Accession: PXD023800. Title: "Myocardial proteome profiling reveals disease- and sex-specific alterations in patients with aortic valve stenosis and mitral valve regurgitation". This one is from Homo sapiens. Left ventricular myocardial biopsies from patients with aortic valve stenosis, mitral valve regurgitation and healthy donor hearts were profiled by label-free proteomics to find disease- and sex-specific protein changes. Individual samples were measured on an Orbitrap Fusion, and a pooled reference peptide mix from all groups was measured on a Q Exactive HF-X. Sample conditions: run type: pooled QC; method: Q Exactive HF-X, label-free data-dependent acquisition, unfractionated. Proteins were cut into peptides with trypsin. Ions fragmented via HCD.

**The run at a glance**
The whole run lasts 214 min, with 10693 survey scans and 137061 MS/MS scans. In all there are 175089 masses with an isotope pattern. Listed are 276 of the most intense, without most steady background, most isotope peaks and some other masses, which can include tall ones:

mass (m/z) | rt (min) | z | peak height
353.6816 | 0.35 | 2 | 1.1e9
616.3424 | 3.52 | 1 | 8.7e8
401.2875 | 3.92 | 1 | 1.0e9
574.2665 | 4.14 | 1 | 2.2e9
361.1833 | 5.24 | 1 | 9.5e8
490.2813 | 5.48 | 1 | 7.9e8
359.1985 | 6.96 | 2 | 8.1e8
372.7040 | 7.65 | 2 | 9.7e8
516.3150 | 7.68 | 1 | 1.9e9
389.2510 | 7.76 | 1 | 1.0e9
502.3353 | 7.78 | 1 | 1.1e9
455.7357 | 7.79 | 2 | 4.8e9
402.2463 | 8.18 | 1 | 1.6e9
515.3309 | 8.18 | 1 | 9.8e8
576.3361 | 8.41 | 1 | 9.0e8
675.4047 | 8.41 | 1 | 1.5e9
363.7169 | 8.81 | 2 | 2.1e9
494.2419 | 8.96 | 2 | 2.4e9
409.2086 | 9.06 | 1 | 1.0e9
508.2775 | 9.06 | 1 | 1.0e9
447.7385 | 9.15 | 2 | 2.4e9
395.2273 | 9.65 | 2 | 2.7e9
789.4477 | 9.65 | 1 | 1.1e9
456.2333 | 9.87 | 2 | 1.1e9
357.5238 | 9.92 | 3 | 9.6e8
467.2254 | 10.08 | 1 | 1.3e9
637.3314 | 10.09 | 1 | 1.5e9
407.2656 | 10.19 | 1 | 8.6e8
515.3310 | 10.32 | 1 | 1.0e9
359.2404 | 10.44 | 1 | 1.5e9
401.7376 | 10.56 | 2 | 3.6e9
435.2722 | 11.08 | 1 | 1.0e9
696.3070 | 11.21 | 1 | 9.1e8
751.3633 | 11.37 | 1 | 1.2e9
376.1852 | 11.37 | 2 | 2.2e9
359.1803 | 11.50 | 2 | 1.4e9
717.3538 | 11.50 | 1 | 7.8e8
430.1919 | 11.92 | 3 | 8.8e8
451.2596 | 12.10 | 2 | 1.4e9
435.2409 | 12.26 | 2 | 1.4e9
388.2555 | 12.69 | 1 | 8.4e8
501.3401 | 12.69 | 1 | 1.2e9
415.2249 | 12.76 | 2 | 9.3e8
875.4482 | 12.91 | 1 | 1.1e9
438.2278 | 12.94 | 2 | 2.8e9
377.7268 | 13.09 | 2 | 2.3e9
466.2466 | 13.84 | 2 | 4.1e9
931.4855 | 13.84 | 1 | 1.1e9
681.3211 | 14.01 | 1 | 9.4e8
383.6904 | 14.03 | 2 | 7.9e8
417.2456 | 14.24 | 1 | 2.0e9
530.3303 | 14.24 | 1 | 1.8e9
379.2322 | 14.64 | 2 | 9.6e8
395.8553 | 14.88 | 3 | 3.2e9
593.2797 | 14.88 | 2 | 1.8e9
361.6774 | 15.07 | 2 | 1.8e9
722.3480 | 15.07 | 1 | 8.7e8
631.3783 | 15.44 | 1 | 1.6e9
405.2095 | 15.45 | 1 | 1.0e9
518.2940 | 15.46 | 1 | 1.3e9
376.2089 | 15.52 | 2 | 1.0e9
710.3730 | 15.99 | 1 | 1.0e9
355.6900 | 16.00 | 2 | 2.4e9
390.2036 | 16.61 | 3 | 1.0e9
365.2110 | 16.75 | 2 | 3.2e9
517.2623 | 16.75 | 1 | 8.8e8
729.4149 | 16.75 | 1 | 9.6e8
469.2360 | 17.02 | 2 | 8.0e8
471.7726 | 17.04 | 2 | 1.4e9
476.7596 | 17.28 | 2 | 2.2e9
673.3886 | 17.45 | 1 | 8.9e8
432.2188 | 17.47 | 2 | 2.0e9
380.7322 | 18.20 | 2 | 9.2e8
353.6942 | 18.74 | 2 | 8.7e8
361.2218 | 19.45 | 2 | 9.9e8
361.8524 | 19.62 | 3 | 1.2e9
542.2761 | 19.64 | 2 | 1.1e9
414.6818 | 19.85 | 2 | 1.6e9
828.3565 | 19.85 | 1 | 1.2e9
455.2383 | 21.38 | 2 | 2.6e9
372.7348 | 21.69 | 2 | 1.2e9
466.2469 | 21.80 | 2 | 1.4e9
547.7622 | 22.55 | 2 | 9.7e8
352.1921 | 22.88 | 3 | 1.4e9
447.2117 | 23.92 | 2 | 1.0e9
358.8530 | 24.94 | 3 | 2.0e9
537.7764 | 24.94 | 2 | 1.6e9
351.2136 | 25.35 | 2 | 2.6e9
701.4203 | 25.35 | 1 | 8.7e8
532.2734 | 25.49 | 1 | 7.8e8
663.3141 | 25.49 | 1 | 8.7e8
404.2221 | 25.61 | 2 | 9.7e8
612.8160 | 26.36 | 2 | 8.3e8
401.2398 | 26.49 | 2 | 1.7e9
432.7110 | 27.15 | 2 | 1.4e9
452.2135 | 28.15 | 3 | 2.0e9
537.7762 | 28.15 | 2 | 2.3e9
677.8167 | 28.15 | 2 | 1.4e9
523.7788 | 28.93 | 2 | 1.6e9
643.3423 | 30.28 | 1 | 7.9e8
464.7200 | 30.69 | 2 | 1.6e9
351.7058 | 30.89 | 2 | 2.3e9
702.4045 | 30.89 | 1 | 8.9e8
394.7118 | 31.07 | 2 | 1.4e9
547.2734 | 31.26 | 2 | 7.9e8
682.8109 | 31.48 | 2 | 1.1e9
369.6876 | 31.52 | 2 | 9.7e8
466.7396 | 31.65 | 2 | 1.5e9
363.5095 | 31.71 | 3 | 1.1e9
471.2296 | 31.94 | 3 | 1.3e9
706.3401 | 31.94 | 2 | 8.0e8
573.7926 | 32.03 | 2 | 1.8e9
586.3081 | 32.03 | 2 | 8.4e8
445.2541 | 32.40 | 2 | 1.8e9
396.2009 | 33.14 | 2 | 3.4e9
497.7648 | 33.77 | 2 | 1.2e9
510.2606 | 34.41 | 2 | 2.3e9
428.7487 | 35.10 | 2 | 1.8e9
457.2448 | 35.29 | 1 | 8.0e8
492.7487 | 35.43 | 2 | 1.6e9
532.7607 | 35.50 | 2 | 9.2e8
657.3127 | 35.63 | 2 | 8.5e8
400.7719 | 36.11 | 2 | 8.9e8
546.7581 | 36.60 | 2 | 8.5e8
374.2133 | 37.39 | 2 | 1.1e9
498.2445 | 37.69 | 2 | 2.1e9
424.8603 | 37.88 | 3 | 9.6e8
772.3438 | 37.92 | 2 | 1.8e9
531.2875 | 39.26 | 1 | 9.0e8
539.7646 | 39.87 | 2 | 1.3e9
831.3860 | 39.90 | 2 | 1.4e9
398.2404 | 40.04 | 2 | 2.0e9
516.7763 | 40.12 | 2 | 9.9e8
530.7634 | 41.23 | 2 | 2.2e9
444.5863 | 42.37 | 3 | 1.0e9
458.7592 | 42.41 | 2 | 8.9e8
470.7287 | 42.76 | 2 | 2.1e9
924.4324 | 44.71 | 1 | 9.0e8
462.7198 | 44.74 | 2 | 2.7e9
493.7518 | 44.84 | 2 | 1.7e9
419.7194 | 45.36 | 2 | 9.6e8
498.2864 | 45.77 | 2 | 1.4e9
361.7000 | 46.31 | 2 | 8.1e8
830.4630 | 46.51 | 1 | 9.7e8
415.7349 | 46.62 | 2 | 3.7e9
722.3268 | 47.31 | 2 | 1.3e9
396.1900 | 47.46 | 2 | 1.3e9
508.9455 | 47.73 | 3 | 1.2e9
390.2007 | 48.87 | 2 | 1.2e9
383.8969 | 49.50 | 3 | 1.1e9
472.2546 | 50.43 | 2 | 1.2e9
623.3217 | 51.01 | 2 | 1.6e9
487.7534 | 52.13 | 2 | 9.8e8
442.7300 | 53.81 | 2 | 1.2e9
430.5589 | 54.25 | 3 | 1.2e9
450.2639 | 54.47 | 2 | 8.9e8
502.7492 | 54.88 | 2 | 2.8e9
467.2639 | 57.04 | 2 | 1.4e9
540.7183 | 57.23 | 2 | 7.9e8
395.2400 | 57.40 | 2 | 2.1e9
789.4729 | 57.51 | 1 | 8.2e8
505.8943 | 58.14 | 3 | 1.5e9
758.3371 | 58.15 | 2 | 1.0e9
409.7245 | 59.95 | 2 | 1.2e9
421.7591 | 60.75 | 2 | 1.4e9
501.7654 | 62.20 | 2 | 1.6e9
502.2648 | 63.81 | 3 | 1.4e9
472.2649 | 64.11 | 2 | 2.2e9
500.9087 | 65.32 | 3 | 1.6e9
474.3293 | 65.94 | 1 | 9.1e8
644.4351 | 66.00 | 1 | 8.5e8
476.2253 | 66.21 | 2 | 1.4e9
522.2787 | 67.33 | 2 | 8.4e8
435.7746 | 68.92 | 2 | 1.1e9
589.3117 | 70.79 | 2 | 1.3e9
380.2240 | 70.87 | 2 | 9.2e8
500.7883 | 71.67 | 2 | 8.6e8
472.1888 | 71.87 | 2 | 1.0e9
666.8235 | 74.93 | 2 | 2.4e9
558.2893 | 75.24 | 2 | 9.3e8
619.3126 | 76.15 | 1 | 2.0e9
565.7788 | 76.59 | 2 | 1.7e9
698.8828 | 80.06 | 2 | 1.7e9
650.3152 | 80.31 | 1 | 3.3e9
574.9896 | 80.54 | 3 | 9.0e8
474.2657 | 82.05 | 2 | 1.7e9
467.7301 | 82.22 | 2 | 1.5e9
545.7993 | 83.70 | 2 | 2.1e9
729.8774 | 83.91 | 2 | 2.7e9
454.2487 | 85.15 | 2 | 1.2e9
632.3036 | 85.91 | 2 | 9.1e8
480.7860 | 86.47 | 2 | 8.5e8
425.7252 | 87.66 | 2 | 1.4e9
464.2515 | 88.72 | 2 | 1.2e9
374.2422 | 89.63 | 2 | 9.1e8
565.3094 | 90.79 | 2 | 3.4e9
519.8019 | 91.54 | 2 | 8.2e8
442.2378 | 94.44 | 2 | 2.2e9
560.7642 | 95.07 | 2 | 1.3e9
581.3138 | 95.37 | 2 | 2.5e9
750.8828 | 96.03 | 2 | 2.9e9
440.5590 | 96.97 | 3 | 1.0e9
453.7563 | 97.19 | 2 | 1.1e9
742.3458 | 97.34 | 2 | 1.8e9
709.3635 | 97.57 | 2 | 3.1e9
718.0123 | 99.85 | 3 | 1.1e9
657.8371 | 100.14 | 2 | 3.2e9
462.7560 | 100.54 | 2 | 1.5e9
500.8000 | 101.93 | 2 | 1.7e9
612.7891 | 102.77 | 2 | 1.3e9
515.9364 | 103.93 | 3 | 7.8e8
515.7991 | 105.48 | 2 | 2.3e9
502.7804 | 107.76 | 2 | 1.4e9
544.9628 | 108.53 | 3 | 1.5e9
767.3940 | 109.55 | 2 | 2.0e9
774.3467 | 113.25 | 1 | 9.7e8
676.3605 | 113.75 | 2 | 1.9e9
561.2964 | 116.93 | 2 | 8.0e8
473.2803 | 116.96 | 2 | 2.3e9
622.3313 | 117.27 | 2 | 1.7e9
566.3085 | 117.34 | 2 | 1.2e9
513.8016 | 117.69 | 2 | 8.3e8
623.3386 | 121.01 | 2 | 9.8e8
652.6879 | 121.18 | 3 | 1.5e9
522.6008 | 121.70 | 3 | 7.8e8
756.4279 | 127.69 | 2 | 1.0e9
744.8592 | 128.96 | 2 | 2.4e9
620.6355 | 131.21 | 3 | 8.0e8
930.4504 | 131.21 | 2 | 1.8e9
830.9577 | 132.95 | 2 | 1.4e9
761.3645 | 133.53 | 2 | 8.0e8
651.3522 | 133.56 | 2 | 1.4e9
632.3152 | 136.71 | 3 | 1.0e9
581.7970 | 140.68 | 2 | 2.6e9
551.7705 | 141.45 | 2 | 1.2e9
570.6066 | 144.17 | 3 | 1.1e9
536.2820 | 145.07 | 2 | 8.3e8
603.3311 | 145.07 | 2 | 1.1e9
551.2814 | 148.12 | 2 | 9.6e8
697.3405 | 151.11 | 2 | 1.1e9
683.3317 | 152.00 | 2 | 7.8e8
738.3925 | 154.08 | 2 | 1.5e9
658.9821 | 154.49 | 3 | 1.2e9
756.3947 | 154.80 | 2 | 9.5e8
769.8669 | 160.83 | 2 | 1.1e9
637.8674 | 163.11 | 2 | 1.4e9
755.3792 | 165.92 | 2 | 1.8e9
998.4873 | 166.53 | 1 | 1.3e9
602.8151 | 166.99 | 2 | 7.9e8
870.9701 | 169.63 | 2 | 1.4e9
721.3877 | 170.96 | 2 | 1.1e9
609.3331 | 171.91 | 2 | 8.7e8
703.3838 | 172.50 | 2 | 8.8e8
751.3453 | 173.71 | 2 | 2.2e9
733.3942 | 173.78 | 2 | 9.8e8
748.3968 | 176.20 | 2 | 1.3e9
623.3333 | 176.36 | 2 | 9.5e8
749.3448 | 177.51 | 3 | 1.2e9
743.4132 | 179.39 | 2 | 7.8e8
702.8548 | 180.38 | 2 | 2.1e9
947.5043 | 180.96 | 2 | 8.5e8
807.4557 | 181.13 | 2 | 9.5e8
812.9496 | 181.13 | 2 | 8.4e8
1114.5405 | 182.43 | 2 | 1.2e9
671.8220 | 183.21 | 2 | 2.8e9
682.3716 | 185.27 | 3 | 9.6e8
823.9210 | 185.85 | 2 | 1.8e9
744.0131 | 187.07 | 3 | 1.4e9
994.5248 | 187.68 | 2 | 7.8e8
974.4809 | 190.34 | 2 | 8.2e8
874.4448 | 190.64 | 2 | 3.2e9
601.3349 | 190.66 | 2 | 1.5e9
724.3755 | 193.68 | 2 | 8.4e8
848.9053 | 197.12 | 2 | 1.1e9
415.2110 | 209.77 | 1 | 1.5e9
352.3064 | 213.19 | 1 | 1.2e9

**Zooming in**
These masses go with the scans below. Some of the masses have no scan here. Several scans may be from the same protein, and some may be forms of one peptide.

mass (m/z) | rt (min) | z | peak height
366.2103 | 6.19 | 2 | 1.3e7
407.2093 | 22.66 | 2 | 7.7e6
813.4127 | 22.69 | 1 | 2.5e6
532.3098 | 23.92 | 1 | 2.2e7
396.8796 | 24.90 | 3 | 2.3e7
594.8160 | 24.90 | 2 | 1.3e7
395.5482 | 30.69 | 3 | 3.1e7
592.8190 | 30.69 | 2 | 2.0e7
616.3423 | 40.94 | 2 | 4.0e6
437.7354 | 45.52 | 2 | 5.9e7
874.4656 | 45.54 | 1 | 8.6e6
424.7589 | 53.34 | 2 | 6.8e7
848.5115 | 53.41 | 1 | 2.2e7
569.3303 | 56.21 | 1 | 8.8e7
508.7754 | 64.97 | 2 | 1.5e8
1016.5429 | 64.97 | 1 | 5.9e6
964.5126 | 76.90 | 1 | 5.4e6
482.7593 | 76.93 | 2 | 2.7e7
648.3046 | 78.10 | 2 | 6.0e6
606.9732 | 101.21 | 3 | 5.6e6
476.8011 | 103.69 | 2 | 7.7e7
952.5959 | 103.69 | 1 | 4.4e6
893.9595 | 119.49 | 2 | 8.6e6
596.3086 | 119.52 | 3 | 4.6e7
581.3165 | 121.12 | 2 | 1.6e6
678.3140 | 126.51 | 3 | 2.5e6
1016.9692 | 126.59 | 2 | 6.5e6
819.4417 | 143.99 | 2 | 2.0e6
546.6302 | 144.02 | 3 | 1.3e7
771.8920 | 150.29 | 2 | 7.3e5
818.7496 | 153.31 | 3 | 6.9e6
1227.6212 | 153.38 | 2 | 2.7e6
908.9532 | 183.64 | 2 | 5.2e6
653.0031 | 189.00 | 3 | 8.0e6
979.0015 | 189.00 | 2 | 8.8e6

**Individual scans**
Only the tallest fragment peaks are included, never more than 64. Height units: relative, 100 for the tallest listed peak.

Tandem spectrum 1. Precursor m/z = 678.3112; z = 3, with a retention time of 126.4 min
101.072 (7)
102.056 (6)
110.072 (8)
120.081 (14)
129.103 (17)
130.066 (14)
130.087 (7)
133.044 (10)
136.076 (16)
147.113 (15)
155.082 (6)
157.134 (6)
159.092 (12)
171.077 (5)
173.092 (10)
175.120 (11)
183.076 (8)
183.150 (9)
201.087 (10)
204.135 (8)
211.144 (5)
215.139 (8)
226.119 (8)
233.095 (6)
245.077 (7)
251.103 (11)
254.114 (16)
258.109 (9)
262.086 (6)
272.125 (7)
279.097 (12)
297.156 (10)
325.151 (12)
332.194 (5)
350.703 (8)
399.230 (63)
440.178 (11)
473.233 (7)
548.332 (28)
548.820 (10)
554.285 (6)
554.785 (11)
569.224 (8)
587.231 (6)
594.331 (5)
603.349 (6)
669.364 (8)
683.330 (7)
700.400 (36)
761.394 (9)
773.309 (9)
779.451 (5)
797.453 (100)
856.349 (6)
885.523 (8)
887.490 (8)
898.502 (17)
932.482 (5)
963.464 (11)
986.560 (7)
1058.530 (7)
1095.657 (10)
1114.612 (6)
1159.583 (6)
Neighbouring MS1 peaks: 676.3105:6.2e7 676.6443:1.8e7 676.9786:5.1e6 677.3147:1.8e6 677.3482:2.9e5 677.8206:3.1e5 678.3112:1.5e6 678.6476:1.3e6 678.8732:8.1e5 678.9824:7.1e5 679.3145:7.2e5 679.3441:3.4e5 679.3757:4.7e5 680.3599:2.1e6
What it could be:
1. EAAADEWTTC(+57.02)TPPTGLQGK (fairly confident, 90%)
Peak annotations: imm. Q (101.072); a1 (102.056); y1-H2O (129.103); y1-NH3 (130.087); imm. C(cam) (133.044); y1 (147.113); imm. W (159.092); a2 (173.092); b2-H2O (183.076); b2 (201.087); y2 (204.135); int(DE) (245.077); b3-H2O (254.114); int(AAD) (258.109); int(TC(+57.02)) (262.086); b3 (272.125); b4-H2O (325.151); y3 (332.194); y7++ (350.703); y8++ (399.230); b5-H2O (440.178); b6-H2O (569.224); b6 (587.231); y6 (603.349); y7 (700.400); b7 (773.309); y8-H2O (779.451); y8 (797.453); b8-H2O (856.349); y9 (898.502); y10 (1058.530); y11 (1159.583)

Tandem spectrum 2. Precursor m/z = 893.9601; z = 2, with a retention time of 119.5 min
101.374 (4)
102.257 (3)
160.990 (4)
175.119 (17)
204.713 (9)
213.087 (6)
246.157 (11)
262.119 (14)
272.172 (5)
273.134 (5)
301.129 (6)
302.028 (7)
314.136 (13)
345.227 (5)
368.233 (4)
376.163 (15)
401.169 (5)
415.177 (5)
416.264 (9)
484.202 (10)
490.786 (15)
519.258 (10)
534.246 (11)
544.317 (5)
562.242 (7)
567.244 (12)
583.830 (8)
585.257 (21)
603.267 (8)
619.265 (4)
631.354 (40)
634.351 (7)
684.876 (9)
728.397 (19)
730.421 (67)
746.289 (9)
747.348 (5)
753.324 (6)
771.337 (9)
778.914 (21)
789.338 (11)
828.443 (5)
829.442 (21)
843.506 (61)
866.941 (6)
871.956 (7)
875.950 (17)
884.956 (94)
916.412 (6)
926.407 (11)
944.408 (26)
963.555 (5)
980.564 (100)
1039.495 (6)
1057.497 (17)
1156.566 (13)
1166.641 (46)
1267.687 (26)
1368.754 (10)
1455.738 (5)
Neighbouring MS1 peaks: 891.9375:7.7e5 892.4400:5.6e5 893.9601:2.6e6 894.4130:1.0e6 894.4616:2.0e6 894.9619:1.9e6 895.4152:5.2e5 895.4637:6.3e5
What it could be:
1. ETTSTTWHIVSQAVAR (confident, 99%)
Peak annotations: y1 (175.119); b2-H2O (213.087); y2 (246.157); b3-H2O (314.136); y3 (345.227); b4-H2O (401.169); y4 (416.264); y9++ (490.786); y5 (544.317); y10++ (583.830); b6-H2O (603.267); y6 (631.354); y11++ (634.351); y12++ (684.876); y13++ (728.397); y7 (730.421); y14++ (778.914); b7-H2O (789.338); y15++ (829.442); y8 (843.506); precursor-H2O++ (884.956); a8 (916.412); b8-H2O (926.407); b8 (944.408); y9-NH3 (963.555); y9 (980.564); b9-H2O (1039.495); b9 (1057.497); b10 (1156.566); y10 (1166.641); y11 (1267.687); y12 (1368.754)

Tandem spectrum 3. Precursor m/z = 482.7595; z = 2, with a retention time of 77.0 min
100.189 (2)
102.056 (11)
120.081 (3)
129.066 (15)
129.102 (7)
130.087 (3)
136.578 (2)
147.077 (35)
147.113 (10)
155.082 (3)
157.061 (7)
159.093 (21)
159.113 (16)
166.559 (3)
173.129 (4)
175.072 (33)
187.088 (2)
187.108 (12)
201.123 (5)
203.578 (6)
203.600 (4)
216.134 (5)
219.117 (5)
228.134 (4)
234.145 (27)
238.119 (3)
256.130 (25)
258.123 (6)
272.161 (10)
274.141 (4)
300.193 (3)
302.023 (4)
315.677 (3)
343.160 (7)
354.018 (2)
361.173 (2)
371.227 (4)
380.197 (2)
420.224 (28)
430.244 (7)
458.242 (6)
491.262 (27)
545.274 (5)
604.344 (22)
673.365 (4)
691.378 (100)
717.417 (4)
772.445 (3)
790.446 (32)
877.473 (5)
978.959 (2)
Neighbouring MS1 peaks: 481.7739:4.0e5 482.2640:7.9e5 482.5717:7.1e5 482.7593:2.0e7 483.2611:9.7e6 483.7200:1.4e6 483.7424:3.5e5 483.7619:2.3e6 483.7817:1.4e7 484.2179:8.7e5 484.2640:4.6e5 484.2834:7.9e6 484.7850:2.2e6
What it could be:
1. SSVSLAWSK (confident, 99%)
Peak annotations: y1-H2O (129.102); y1-NH3 (130.087); a2 (147.077); y1 (147.113); b2-H2O (157.061); imm. W (159.093); int(SV-CO) (159.113); int(SL-CO) (173.129); b2 (175.072); int(SV) (187.108); int(SL) (201.123); y2-H2O (216.134); y2 (234.145); b3-H2O (256.130); int(AW) (258.123); int(SLA) (272.161); b3 (274.141); int(VSL) (300.193); b4-H2O (343.160); b4 (361.173); int(VSLA) (371.227); y3 (420.224); int(SLAW) (458.242); y4 (491.262); y5 (604.344); y6-H2O (673.365); y6 (691.378); y7 (790.446); y8 (877.473)

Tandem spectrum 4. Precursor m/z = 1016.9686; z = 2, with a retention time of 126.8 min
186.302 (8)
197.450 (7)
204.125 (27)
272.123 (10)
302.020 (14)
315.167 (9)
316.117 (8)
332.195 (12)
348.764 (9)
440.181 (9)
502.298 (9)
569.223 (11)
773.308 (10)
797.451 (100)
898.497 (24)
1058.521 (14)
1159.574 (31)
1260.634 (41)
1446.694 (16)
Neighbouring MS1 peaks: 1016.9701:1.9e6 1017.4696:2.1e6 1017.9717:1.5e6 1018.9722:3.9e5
The same neutral mass as scan 1, in a different charge state and at about the same time. Shared peaks include that scan's b3, b7, y3, y8, y9, y10 and y11.
What it could be:
1. EAAADEWTTC(+57.02)TPPTGLQGK (confident, 99%)
Peak annotations: b3 (272.123); y3-NH3 (315.167); y3 (332.195); b5-H2O (440.181); y5 (502.298); b6-H2O (569.223); b7 (773.308); y8 (797.451); y9 (898.497); y10 (1058.521); y11 (1159.574); y12 (1260.634); y13 (1446.694)

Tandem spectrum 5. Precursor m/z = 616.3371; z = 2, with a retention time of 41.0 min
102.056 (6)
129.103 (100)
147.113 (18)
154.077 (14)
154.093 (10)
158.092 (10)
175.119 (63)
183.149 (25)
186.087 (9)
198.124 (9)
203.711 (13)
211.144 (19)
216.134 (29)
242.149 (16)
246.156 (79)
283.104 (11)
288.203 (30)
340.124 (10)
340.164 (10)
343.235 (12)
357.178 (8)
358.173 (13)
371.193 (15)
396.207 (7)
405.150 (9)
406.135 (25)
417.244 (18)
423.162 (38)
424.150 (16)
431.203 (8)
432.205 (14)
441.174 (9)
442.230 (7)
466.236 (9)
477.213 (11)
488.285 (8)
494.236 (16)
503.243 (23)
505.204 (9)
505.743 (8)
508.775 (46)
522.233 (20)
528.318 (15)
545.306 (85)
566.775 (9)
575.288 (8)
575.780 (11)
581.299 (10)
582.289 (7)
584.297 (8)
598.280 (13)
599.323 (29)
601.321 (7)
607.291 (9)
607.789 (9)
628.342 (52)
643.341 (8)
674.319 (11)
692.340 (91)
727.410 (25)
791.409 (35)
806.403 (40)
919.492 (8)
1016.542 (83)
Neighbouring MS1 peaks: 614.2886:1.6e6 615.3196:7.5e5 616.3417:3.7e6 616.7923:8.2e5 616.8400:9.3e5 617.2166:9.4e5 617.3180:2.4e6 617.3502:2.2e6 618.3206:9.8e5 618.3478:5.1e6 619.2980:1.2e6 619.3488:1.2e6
What it could be:
1. SKPIYDGGAPVK (confident, 99%)
Peak annotations: y1-H2O (129.103); y1 (147.113); b2-H2O (198.124); b2 (216.134); y3 (343.235); y10++ (508.775); y6 (528.318); y7 (643.341); y8 (806.403); y9 (919.492); y10 (1016.542)

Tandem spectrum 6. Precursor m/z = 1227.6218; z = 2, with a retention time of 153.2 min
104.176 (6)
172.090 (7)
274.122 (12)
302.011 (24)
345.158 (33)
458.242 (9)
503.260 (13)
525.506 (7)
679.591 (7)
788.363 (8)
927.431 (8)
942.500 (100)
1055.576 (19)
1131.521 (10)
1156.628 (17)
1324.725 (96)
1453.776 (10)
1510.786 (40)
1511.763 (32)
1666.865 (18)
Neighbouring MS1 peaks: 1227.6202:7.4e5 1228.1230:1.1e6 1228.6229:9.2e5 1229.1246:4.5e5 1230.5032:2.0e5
What it could be:
1. IC(+57.02)AINSEGVGEPATLPGSVVAQER (fairly confident, 90%)
Peak annotations: b2 (274.122); b3 (345.158); b4 (458.242); y4 (503.260); b7 (788.363); b9-NH3 (927.431); y9 (942.500); y10 (1055.576); y11 (1156.628); y13 (1324.725); y14 (1453.776); y15 (1510.786); y17 (1666.865)

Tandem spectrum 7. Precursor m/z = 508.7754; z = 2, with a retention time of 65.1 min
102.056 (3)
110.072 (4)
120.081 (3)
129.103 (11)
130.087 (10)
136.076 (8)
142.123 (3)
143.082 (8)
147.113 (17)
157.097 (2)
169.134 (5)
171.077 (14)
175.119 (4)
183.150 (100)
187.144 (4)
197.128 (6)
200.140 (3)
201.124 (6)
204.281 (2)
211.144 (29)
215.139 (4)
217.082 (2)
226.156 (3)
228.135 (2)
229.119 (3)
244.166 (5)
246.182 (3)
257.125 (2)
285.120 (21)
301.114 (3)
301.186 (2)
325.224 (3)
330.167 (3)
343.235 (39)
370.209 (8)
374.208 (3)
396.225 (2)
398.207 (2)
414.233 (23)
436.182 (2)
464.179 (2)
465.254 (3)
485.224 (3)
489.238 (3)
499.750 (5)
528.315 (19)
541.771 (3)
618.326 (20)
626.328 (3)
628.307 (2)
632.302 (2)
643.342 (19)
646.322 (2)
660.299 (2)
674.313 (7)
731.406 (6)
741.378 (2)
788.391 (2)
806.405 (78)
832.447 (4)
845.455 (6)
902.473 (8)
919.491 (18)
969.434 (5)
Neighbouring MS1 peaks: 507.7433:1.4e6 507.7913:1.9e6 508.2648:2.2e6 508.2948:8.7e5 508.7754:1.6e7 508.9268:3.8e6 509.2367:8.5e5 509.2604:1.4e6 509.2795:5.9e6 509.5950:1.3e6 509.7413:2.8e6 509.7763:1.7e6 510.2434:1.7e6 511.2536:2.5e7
Relative to scan 5, this peptide measures about 215.12 Da lighter. Recurring here: scan 5's y1, y3, y6, y7, y8 and y9.
What it could be:
1. PIYDGGAPVK (confident, 99%)
Peak annotations: y1-H2O (129.103); y1-NH3 (130.087); imm. Y (136.076); y1 (147.113); int(PV-CO) (169.134); a2 (183.150); int(PV) (197.128); b2 (211.144); y2 (246.182); int(DGGA) (301.114); y3-H2O (325.224); y3 (343.235); b3 (374.208); b4 (489.238); y6 (528.315); y7 (643.342); a7 (646.322); b7 (674.313); y8-H2O (788.391); y8 (806.405); y9 (919.491)

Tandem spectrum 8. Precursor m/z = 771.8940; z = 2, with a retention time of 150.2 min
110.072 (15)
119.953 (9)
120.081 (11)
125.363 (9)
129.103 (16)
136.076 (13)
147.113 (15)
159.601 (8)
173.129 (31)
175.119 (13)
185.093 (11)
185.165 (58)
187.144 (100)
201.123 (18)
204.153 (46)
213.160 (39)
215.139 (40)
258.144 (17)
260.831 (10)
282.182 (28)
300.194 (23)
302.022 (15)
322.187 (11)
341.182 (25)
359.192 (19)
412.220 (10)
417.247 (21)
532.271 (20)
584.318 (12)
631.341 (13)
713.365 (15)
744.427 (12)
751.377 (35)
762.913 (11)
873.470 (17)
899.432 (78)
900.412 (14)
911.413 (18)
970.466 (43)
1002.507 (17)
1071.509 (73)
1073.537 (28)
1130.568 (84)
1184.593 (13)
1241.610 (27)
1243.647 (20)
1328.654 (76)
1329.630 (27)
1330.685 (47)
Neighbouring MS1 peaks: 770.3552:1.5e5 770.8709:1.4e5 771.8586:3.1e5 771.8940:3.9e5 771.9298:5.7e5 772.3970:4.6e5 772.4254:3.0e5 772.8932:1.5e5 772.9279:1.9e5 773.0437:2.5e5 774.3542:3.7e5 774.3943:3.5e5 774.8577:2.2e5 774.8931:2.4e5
What it could be:
1. TISGLTAGEEYVFR (confident, 99%)
Peak annotations: imm. F (120.081); imm. Y (136.076); int(IS-CO) (173.129); y1 (175.119); a2 (187.144); int(IS) (201.123); b2 (215.139); int(ISG) (258.144); y2 (322.187); b4-H2O (341.182); b4 (359.192); y4 (584.318); y5 (713.365); y7 (899.432); y8 (970.466); y9 (1071.509); y10 (1184.593); y11 (1241.610); y12 (1328.654)

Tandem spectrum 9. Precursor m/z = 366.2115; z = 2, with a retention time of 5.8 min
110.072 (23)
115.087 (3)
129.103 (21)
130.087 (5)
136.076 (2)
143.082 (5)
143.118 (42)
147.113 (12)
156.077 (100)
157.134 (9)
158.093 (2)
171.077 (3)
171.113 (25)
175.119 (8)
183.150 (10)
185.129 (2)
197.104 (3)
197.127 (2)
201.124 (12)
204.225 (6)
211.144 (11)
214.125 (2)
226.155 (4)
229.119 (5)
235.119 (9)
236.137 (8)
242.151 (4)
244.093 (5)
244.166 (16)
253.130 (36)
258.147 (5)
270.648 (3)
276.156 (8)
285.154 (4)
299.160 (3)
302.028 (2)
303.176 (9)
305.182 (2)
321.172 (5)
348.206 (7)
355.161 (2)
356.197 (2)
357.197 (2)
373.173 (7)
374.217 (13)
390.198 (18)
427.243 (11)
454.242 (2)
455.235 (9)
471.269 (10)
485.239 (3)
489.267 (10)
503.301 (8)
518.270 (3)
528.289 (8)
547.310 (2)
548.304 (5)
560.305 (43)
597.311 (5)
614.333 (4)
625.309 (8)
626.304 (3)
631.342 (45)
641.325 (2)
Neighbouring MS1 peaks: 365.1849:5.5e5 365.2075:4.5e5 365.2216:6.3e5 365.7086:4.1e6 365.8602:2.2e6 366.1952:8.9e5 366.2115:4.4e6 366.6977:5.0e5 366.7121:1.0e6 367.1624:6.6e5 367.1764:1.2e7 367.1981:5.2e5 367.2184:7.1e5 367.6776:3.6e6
What it could be:
1. VAAVNEK via the M+1 peak (confident, 99%)
Peak annotations: y1-H2O (129.103); y1-NH3 (130.087); a2 (143.118); y1 (147.113); b2 (171.113); b3 (242.151); y2-H2O (258.147); y2 (276.156); int(AVN) (285.154); precursor-NH3++ (357.197); y3-NH3 (373.173); y3 (390.198); y4 (489.267); y5 (560.305); y6 (631.342)

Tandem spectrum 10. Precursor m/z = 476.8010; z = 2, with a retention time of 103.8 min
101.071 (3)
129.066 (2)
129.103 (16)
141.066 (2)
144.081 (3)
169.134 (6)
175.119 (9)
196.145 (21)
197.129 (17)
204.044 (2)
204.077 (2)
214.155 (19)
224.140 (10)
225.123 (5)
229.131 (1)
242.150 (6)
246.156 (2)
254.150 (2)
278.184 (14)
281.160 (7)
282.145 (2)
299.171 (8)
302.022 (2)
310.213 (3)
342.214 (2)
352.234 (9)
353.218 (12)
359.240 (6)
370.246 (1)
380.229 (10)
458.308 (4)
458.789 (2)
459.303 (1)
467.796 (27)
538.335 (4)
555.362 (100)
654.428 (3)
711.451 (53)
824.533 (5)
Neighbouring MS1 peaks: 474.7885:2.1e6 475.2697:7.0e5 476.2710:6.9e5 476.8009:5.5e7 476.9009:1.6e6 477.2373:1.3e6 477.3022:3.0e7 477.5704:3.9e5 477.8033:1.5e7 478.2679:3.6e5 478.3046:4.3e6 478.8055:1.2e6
What it could be:
1. QLGVPVIAR (confident, 99%)
Peak annotations: a1 (101.071); int(VP-CO) (169.134); y1 (175.119); int(VP) (197.129); a2 (214.155); b2-H2O (224.140); b2-NH3 (225.123); y2-NH3 (229.131); b2 (242.150); y2 (246.156); int(GVP) (254.150); y5++ (278.184); b3-H2O (281.160); b3-NH3 (282.145); b3 (299.171); int(PVI) (310.213); y3-NH3 (342.214); int(GVPV) (353.218); y3 (359.240); b4-H2O (380.229); y4 (458.308); precursor-H2O++ (467.796); y5-NH3 (538.335); y5 (555.362); y6 (654.428); y7 (711.451); y8 (824.533)

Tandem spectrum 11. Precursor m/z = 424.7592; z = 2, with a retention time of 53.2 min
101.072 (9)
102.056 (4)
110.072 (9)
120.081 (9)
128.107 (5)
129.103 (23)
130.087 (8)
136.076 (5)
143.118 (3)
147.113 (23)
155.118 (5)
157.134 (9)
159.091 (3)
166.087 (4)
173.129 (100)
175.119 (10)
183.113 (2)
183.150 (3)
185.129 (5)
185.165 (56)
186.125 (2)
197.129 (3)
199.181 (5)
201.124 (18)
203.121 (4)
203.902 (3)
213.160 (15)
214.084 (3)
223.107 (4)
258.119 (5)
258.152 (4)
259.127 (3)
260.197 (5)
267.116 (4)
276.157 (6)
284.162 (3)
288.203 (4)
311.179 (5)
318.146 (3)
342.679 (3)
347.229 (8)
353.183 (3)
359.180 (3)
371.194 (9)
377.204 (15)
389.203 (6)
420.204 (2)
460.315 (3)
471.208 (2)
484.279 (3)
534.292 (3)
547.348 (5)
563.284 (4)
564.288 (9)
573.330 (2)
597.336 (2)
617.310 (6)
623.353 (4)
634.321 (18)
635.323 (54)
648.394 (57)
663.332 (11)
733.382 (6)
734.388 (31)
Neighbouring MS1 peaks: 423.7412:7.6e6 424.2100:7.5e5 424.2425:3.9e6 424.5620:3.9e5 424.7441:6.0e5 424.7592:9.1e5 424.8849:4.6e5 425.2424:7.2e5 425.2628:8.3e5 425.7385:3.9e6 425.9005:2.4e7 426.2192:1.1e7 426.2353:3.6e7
What it could be:
1. TVTSLSIK (confident, 99%)
Peak annotations: y1-H2O (129.103); y1-NH3 (130.087); y1 (147.113); a2 (173.129); b2-H2O (183.113); b2 (201.124); y2 (260.197); b3-H2O (284.162); y3 (347.229); b4-H2O (371.194); b4 (389.203); y4 (460.315); b5-H2O (484.279); y5 (547.348); y6 (648.394)

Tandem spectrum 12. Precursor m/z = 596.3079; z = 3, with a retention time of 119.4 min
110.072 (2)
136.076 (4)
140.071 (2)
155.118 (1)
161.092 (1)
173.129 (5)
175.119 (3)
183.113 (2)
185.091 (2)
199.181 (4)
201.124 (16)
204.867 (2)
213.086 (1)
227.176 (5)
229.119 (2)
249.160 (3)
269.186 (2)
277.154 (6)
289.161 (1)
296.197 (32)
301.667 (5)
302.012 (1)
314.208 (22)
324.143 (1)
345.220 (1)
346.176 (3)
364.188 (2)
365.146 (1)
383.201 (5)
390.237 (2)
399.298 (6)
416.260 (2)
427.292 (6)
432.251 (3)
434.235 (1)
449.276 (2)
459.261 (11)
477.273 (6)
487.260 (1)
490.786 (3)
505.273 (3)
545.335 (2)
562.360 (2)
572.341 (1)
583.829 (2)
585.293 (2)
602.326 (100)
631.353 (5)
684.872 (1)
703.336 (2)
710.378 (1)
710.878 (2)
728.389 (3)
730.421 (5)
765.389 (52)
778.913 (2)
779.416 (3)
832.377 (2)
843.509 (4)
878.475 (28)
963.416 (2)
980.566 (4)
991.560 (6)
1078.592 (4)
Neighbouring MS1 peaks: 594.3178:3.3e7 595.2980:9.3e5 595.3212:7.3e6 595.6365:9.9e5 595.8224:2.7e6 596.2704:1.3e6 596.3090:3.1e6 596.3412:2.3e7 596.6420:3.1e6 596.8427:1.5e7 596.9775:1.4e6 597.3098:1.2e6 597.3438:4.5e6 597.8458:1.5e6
Same neutral mass as scan 2, in a different charge state and at about the same time. Shared peaks include scan 2's y7, y8, y9, y9++, y10++, y12++, y13++ and y14++.
What it could be:
1. ETTSTTWHIVSQAVAR (fairly confident, 90%)
Peak annotations: imm. H (110.072); y1 (175.119); b2-H2O (213.086); y3 (345.220); y4 (416.260); y9++ (490.786); y10++ (583.829); y6 (631.353); y12++ (684.872); y13++ (728.389); y7 (730.421); y14++ (778.913); y14++ iso1 (779.416); y8 (843.509); y9 (980.566)
Looks chimeric with: LSILYPATTGR, charge 2, m/z 596.34; its peaks: b2 (201.124); b3 (314.208); b4 (427.292); y4 (434.235); y5 (505.273); y6 (602.326); y7 (765.389); y8 (878.475); y9 (991.560); y10 (1078.592)

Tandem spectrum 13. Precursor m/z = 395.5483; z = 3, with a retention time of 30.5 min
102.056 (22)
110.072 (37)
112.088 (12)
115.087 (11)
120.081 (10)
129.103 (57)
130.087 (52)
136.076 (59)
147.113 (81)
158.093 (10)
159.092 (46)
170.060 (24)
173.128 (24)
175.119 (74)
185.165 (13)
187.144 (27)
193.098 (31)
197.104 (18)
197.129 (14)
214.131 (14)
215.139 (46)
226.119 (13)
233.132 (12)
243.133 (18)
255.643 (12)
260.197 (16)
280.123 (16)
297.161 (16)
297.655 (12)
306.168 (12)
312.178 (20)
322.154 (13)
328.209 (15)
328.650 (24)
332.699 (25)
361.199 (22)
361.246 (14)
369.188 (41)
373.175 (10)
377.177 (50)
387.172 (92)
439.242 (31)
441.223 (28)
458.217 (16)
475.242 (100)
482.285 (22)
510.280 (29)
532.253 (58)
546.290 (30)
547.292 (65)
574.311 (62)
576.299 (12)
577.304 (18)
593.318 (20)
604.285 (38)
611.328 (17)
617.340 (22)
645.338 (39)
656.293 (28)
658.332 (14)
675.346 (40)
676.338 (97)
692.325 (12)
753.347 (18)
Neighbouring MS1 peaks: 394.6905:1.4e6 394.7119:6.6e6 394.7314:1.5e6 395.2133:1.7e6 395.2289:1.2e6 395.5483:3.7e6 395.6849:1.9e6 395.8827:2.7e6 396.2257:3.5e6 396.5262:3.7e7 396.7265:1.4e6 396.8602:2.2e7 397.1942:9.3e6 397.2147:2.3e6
What it could be:
1. GRPQATVNWR (confident, 99%)
Peak annotations: imm. R-NH3 (112.088); y1-NH3 (158.093); imm. W (159.092); y1 (175.119); b2-NH3 (197.104); b2 (214.131); b5++ (255.643); b6-H2O++ (297.161); b6-NH3++ (297.655); b6++ (306.168); y2 (361.199); b4 (439.242); y3-NH3 (458.217); y3 (475.242); a5 (482.285); b5 (510.280); y4 (574.311); b6-H2O (593.318); b6 (611.328); y5-NH3 (658.332)

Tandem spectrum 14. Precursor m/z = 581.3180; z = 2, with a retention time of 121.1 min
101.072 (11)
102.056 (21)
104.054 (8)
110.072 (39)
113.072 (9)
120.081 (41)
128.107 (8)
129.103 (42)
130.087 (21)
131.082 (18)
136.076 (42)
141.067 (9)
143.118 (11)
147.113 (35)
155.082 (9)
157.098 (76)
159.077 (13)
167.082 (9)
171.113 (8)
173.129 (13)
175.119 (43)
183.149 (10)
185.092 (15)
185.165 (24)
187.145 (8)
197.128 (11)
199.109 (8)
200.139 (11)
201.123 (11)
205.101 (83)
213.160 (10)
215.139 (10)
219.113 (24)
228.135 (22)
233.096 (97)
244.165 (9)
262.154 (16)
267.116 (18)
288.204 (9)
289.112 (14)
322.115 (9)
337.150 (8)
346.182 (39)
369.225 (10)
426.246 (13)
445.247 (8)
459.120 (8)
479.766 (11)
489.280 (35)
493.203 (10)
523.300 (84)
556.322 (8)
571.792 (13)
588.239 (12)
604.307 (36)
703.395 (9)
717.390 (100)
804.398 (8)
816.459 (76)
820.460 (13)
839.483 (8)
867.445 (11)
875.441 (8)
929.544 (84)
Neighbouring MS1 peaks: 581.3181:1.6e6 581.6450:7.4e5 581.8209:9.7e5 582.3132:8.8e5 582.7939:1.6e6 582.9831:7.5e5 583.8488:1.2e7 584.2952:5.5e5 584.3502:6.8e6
What it could be:
1. TMLVIDNVTR (confident, 99%)
Peak annotations: imm. M (104.054); int(VT-CO) (173.129); y1 (175.119); int(LV-CO) (185.165); int(VT) (201.123); a2 (205.101); int(LV) (213.160); b2 (233.096); b3 (346.182); b4 (445.247); y4 (489.280); y5 (604.307); y6 (717.390); y7 (816.459); y8 (929.544)

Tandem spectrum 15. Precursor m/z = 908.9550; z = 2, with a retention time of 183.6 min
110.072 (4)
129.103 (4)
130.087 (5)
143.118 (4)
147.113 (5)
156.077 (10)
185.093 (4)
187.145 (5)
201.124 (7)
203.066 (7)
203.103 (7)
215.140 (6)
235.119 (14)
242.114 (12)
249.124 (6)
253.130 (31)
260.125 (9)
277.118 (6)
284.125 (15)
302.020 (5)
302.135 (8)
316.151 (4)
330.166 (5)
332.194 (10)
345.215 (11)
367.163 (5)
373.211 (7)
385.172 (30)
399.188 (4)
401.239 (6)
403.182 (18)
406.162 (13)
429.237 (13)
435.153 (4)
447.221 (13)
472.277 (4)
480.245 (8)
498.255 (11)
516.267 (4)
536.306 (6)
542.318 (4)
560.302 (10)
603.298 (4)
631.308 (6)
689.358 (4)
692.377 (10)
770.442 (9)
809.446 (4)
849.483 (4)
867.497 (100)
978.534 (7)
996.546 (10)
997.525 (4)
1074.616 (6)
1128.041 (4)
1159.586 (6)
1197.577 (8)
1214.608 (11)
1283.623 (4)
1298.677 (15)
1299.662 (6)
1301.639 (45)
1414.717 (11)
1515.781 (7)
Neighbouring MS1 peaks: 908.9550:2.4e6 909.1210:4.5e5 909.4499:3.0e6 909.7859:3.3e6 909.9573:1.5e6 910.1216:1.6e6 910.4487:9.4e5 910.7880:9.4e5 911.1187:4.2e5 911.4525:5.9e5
What it could be:
1. DSVTLSW(+31.99)EPPLIDGGAK (fairly confident, 90%)
Peak annotations: y1-H2O (129.103); y1-NH3 (130.087); y1 (147.113); int(TL-CO) (187.145); y2-NH3 (201.124); b2 (203.066); int(TL) (215.140); b3-H2O (284.125); b3 (302.135); y4 (332.194); b4-H2O (385.172); int(SVTL) (401.239); b4 (403.182); int(SW(+31.99)E) (435.153); y5 (447.221); b5-H2O (498.255); b5 (516.267); int(PPLID) (536.306); y6 (560.302); b6 (603.298); y8 (770.442); y9-H2O (849.483); y9 (867.497); y10-H2O (978.534); y10 (996.546); y11-NH3 (1197.577); y11 (1214.608); y12-H2O (1283.623); y12 (1301.639); y13 (1414.717); y14 (1515.781)

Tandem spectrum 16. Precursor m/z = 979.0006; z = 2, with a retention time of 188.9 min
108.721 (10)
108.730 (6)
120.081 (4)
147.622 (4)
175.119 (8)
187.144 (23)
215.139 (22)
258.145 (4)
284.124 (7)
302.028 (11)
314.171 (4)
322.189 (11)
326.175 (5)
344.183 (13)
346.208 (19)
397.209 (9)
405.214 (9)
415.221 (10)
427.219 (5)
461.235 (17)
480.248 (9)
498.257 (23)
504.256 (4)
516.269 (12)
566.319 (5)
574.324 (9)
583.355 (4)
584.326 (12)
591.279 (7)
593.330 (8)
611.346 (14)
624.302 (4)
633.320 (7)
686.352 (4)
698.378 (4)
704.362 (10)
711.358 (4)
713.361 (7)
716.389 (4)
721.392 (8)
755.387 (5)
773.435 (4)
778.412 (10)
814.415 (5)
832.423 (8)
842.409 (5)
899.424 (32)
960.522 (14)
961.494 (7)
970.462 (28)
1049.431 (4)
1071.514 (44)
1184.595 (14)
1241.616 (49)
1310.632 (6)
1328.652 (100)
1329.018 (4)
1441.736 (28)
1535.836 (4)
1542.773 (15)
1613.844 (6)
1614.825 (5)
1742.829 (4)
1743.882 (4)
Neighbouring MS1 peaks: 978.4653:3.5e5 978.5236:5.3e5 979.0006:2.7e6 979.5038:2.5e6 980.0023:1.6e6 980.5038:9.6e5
Compared with scan 8, this peptide measures about 414.21 Da heavier. Shared peaks include that scan's y4, y5, y7, y8, y9, y10, y11 and y12.
What it could be:
1. TLEATISGLTAGEEYVFR (confident, 99%)
Peak annotations: imm. F (120.081); y1 (175.119); a2 (187.144); b2 (215.139); int(ISG) (258.145); int(LEA) (314.171); y2 (322.189); b3-H2O (326.175); b3 (344.183); b4-H2O (397.209); b4 (415.221); b5-H2O (498.257); b5 (516.269); y4 (584.326); b6-H2O (611.346); b7-H2O (698.378); y5 (713.361); b7 (716.389); b8-H2O (755.387); y6 (842.409); y7 (899.424); y8 (970.462); y9 (1071.514); y10 (1184.595); y11 (1241.616); y12-H2O (1310.632); y12 (1328.652); y13 (1441.736); y14 (1542.773); y15 (1613.844)

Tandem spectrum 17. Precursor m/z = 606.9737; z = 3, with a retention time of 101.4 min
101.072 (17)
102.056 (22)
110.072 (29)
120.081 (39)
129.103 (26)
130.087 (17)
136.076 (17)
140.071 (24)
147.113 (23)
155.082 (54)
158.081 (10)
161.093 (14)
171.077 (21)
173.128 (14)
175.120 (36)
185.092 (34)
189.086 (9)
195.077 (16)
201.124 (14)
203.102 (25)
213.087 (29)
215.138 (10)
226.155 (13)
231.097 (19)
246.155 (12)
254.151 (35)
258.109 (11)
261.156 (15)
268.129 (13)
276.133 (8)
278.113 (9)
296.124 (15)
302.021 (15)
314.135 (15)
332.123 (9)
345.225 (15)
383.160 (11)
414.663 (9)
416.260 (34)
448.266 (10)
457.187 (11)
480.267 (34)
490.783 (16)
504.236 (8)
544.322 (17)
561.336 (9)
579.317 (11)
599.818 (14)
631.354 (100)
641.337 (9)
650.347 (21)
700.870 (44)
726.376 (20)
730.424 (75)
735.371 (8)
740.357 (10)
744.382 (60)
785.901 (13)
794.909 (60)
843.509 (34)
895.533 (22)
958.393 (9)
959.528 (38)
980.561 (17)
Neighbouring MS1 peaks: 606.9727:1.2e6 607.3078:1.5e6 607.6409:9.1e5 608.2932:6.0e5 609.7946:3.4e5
Against scan 2, this peptide measures about 31.99 Da heavier. Shared peaks include that scan's y3, y4, y5, y6, y7, y8, y9 and y9++. Shifted by that mass, divided by the ion's charge: scan 2's y10++ to 599.818, y11++ to 650.347, y12++ to 700.870, y13++ to 744.382, y14++ to 794.909.
What it could be:
1. ETTSTTW(+31.99)HIVSQAVAR (fairly confident, 90%)
Peak annotations: imm. Q (101.072); a1 (102.056); imm. H (110.072); int(TS-CO) (161.093); int(TS-H2O) (171.077); y1 (175.120); int(TS) (189.086); a2 (203.102); b2-H2O (213.087); b2 (231.097); y2 (246.155); b3-H2O (314.135); y3 (345.225); y4 (416.260); int(TW(+31.99)H) (457.187); y9++ (490.783); y5 (544.322); y10++ (599.818); y6 (631.354); y11-H2O++ (641.337); y11++ (650.347); y12++ (700.870); y7 (730.424); y13-H2O++ (735.371); y13++ (744.382); y14-H2O++ (785.901); y14++ (794.909); y8 (843.509); b8-H2O (958.393); y9 (980.561)

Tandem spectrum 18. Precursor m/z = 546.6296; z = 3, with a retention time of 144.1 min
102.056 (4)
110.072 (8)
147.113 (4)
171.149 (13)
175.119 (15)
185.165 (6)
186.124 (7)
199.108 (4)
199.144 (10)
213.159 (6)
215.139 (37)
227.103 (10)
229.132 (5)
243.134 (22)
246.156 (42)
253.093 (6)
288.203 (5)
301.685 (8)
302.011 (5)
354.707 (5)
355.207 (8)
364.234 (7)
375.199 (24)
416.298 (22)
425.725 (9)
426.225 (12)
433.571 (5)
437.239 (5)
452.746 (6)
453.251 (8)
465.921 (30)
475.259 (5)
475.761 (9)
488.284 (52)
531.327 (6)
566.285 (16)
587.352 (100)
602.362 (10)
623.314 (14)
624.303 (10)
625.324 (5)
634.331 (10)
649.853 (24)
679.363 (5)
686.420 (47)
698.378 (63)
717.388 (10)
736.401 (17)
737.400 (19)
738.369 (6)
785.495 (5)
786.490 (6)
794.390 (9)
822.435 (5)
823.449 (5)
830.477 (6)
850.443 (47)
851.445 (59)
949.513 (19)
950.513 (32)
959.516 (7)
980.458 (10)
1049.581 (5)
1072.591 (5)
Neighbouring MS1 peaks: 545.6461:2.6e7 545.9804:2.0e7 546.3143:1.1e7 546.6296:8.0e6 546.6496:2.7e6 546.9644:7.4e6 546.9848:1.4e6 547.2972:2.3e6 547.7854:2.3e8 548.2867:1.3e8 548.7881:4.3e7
What it could be:
1. IEPPEIELDADLRK (confident, 99%)
Peak annotations: imm. E (102.056); y1 (147.113); a2 (215.139); b2 (243.134); y5++ (301.685); y3 (416.298); y11+++ (433.571); b4 (437.239); y12+++ (465.921); y4 (531.327); b5 (566.285); y5 (602.362); y11++ (649.853); b6 (679.363); y12++ (698.378); y6 (717.388); y7 (830.477); y8 (959.516); y9 (1072.591)
Looks chimeric with: LLHDSGLNVVVLEAR, charge 3, m/z 545.65; its peaks: y1 (175.119); y2 (246.156); b3 (364.234); y3 (375.199); y4 (488.284); y5 (587.352); b6 (623.314); y6 (686.420); b7 (736.401); b8 (850.443); b9 (949.513)

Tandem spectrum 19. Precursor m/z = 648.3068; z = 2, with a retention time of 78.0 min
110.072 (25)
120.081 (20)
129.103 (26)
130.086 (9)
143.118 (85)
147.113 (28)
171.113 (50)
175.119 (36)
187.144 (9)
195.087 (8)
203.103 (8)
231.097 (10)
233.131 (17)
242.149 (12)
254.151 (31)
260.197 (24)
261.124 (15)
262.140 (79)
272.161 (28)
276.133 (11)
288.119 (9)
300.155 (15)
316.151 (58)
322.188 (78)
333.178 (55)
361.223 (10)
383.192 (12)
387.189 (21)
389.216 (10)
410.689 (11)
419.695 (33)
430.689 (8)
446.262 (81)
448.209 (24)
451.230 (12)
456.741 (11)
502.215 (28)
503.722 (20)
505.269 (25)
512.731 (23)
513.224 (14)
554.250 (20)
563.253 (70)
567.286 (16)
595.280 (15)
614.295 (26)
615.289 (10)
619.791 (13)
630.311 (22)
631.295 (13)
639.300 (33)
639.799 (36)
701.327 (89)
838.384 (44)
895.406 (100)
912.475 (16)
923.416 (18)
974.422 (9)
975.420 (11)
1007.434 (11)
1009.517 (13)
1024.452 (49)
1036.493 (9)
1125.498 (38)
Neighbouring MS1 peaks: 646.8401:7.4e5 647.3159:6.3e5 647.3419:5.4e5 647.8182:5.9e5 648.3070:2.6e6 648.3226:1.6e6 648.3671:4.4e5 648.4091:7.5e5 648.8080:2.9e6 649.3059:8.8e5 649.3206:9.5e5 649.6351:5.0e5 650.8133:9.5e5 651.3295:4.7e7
What it could be:
1. GLTEGHSYEFR (confident, 99%)
Peak annotations: imm. H (110.072); imm. F (120.081); a2 (143.118); b2 (171.113); y1 (175.119); int(GH) (195.087); int(TE-CO) (203.103); int(TE) (231.097); b3-H2O (254.151); b3 (272.161); int(TEG) (288.119); y2 (322.188); b4-H2O (383.192); y6-H2O++ (410.689); y6++ (419.695); y7++ (448.209); y3 (451.230); y8-H2O++ (503.722); y8++ (512.731); y9-H2O++ (554.250); y9++ (563.253); a6 (567.286); b6 (595.280); y4 (614.295); y10++ (619.791); precursor-H2O++ (639.300); precursor-NH3++ (639.799); y5 (701.327); y6 (838.384); y7 (895.406); b9 (974.422); y8-NH3 (1007.434); y8 (1024.452); y9 (1125.498)

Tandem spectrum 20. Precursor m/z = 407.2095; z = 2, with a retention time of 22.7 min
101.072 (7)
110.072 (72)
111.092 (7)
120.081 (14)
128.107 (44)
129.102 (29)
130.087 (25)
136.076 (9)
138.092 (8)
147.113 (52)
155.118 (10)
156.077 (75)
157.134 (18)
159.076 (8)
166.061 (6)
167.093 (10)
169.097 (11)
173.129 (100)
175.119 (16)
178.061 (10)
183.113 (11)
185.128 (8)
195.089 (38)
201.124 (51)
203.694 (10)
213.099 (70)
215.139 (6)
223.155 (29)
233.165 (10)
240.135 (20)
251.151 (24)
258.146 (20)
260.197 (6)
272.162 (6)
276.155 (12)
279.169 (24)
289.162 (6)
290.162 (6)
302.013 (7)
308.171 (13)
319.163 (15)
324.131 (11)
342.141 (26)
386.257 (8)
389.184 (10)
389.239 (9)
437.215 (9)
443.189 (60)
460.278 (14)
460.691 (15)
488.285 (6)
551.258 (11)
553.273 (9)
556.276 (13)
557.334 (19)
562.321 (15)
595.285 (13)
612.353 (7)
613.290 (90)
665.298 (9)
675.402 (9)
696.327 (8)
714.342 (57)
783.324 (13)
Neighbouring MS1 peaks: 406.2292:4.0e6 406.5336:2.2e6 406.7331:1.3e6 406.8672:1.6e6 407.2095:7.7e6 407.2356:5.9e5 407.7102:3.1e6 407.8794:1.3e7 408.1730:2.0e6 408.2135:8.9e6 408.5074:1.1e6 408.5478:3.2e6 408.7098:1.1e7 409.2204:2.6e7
What it could be:
1. VTGLTEGH (confident, 99%)
Peak annotations: imm. H (110.072); y1 (156.077); int(TG) (159.076); a2 (173.129); b2-H2O (183.113); y2-H2O (195.089); b2 (201.124); y2 (213.099); int(LT) (215.139); b3-H2O (240.135); b3 (258.146); int(TGL) (272.162); y3-H2O (324.131); y3 (342.141); y4 (443.189); y5 (556.276); y6-H2O (595.285); y6 (613.290); y7-H2O (696.327); y7 (714.342)

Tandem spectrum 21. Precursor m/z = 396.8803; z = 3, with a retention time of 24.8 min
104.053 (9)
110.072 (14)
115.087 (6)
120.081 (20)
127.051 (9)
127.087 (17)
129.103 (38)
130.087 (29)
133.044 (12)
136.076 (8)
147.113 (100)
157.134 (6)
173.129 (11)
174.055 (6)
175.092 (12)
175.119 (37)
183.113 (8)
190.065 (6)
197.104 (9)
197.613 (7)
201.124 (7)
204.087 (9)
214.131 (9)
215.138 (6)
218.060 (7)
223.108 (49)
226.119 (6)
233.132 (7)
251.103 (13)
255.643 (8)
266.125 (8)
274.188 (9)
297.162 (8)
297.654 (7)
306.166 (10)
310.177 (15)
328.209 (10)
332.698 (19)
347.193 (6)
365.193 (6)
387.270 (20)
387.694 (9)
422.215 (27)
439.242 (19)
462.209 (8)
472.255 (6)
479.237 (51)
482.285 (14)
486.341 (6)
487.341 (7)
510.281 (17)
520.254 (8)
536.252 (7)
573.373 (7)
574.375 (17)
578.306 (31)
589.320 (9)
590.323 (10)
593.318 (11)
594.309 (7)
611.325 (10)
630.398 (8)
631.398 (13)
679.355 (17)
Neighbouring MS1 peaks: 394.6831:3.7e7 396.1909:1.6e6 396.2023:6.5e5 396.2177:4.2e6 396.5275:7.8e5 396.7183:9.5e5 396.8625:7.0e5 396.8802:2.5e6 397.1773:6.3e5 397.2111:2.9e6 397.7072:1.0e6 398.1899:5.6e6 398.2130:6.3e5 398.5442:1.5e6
Compared with scan 13, the neutral mass is about 4.00 Da heavier. Recurring here: that scan's b2, b4, b5, b5++, b6, b6++ and y1. Shifted by that mass: that scan's y2 to 365.193, y3 to 479.237, y4 to 578.306.
What it could be:
1. GRPQATVNW(+3.99)R (fairly confident, 90%)
Peak annotations: y1 (175.119); b2-NH3 (197.104); b2 (214.131); b5++ (255.643); b6-H2O++ (297.162); b6-NH3++ (297.654); b6++ (306.166); b7-NH3++ (347.193); y2 (365.193); b4-NH3 (422.215); b4 (439.242); y3-NH3 (462.209); y3 (479.237); a5 (482.285); b5 (510.281); y4 (578.306); b6-H2O (593.318); b6-NH3 (594.309); b6 (611.325); y5 (679.355)

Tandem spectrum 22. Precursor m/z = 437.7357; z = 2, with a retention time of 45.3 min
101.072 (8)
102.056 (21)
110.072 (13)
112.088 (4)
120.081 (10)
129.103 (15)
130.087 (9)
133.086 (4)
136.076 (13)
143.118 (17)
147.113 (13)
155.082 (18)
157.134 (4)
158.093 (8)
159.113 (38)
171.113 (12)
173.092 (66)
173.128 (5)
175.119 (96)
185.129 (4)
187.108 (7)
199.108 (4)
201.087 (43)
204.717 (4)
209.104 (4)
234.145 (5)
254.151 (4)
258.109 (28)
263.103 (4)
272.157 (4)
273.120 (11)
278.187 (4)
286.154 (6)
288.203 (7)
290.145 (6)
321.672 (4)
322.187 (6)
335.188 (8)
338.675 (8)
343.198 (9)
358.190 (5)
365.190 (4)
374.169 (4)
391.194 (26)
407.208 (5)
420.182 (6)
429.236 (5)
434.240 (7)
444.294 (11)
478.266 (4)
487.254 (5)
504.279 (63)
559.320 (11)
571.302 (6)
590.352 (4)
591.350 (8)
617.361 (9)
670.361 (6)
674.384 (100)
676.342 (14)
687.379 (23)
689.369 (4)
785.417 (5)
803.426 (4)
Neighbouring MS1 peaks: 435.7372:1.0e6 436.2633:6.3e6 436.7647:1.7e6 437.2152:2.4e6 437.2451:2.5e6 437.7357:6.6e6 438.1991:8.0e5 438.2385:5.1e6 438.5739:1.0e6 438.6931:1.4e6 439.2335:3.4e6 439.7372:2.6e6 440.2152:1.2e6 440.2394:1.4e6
What it could be:
1. AEGILTDR (confident, 99%)
Peak annotations: imm. E (102.056); imm. R-NH3 (112.088); int(GI-CO) (143.118); y1-NH3 (158.093); int(GI) (171.113); a2 (173.092); y1 (175.119); b2 (201.087); b3 (258.109); y2-NH3 (273.120); y2 (290.145); y3-NH3 (374.169); y3 (391.194); y4-NH3 (487.254); y4 (504.279); y5 (617.361); y6 (674.384); y7-H2O (785.417); y7 (803.426)

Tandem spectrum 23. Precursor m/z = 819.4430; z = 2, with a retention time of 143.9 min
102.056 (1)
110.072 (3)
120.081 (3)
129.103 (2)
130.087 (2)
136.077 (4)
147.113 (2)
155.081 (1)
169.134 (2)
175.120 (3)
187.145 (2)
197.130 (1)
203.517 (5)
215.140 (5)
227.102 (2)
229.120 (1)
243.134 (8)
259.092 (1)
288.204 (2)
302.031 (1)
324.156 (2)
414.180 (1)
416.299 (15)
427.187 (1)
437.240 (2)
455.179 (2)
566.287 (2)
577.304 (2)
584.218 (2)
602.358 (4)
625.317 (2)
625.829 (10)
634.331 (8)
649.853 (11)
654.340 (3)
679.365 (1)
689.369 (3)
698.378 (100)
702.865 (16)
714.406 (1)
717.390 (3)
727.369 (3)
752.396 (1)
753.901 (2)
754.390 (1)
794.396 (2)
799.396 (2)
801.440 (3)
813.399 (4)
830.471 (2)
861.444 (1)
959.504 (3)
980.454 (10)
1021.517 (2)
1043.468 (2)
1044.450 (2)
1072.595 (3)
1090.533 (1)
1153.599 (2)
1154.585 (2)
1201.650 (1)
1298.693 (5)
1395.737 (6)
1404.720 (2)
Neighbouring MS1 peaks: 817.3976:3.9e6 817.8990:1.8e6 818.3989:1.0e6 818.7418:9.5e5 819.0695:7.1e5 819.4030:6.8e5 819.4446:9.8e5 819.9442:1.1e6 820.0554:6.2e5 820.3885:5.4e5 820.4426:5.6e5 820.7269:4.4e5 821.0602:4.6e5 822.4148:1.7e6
Same neutral mass as scan 18, at another charge and at about the same time. The peaks in common include scan 18's y3, y5, y6, y7, y8, y9, y11++ and y12++.
What it could be:
1. IEPPEIELDADLRK (confident, 99%)
Peak annotations: imm. E (102.056); y1-H2O (129.103); y1-NH3 (130.087); y1 (147.113); a2 (215.140); int(EP) (227.102); int(LD) (229.120); b2 (243.134); int(EPP) (324.156); y3 (416.299); b4 (437.240); b5 (566.287); y5 (602.358); y11++ (649.853); b6 (679.365); y12-H2O++ (689.369); y12++ (698.378); y6 (717.390); y13-H2O++ (753.901); y13-NH3++ (754.390); y7 (830.471); y8 (959.504); y9 (1072.595); y10 (1201.650); y11 (1298.693); y12 (1395.737)

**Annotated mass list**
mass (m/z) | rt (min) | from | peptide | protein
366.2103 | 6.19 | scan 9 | VAAVNEK via the M+1 peak | TTN
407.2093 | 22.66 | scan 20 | VTGLTEGH | TTN
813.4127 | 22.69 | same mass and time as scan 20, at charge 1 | VTGLTEGH | TTN
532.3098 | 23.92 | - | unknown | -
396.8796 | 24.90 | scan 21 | GRPQATVNW(+3.99)R | TTN
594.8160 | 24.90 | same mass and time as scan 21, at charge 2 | GRPQATVNW(+3.99)R | TTN
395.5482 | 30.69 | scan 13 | GRPQATVNWR | TTN
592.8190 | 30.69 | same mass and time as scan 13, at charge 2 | GRPQATVNWR | TTN
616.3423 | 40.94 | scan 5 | SKPIYDGGAPVK | TTN
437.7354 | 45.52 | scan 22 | AEGILTDR | TTN
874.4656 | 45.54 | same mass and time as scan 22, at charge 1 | AEGILTDR | TTN
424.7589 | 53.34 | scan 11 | TVTSLSIK | TTN
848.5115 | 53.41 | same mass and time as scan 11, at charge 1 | TVTSLSIK | TTN
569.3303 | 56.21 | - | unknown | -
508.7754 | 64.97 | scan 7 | PIYDGGAPVK | TTN
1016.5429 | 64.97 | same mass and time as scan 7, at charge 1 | PIYDGGAPVK | TTN
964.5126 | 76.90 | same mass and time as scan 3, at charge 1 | SSVSLAWSK | TTN
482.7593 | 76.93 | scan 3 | SSVSLAWSK | TTN
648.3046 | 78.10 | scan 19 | GLTEGHSYEFR | TTN
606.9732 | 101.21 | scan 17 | ETTSTTW(+31.99)HIVSQAVAR | TTN
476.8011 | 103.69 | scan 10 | QLGVPVIAR | TTN
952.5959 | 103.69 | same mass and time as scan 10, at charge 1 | QLGVPVIAR | TTN
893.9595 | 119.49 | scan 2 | ETTSTTWHIVSQAVAR | TTN
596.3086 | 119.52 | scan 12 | ETTSTTWHIVSQAVAR | TTN
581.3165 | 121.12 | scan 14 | TMLVIDNVTR | TTN
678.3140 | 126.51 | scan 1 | EAAADEWTTC(+57.02)TPPTGLQGK | TTN
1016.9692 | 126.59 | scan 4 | EAAADEWTTC(+57.02)TPPTGLQGK | TTN
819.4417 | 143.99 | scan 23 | IEPPEIELDADLRK | TTN
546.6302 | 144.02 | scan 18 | IEPPEIELDADLRK | TTN
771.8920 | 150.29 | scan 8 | TISGLTAGEEYVFR | TTN
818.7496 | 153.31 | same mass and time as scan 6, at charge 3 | IC(+57.02)AINSEGVGEPATLPGSVVAQER | TTN
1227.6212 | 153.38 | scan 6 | IC(+57.02)AINSEGVGEPATLPGSVVAQER | TTN
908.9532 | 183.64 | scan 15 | DSVTLSW(+31.99)EPPLIDGGAK | TTN
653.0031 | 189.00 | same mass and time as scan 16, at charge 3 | TLEATISGLTAGEEYVFR | TTN
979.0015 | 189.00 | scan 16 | TLEATISGLTAGEEYVFR | TTN

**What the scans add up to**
- Scans 1, 2, 3, 4, 5, 6, 7, 8, 9, 10, 11, 12, 13, 14, 15, 16, 17, 18, 19, 20, 21, 22 and 23: 18 peptides of Titin (TTN, Q8WZ42). These scans cover residues 25890-25902, 25944-25962, 25970-25988, 26005-26042, 26071-26078, 26088-26097, 26140-26156, 26277-26301, 26308-26316, 26347-26356, 26375-26382 and 26455-26470 of its 34350 residues.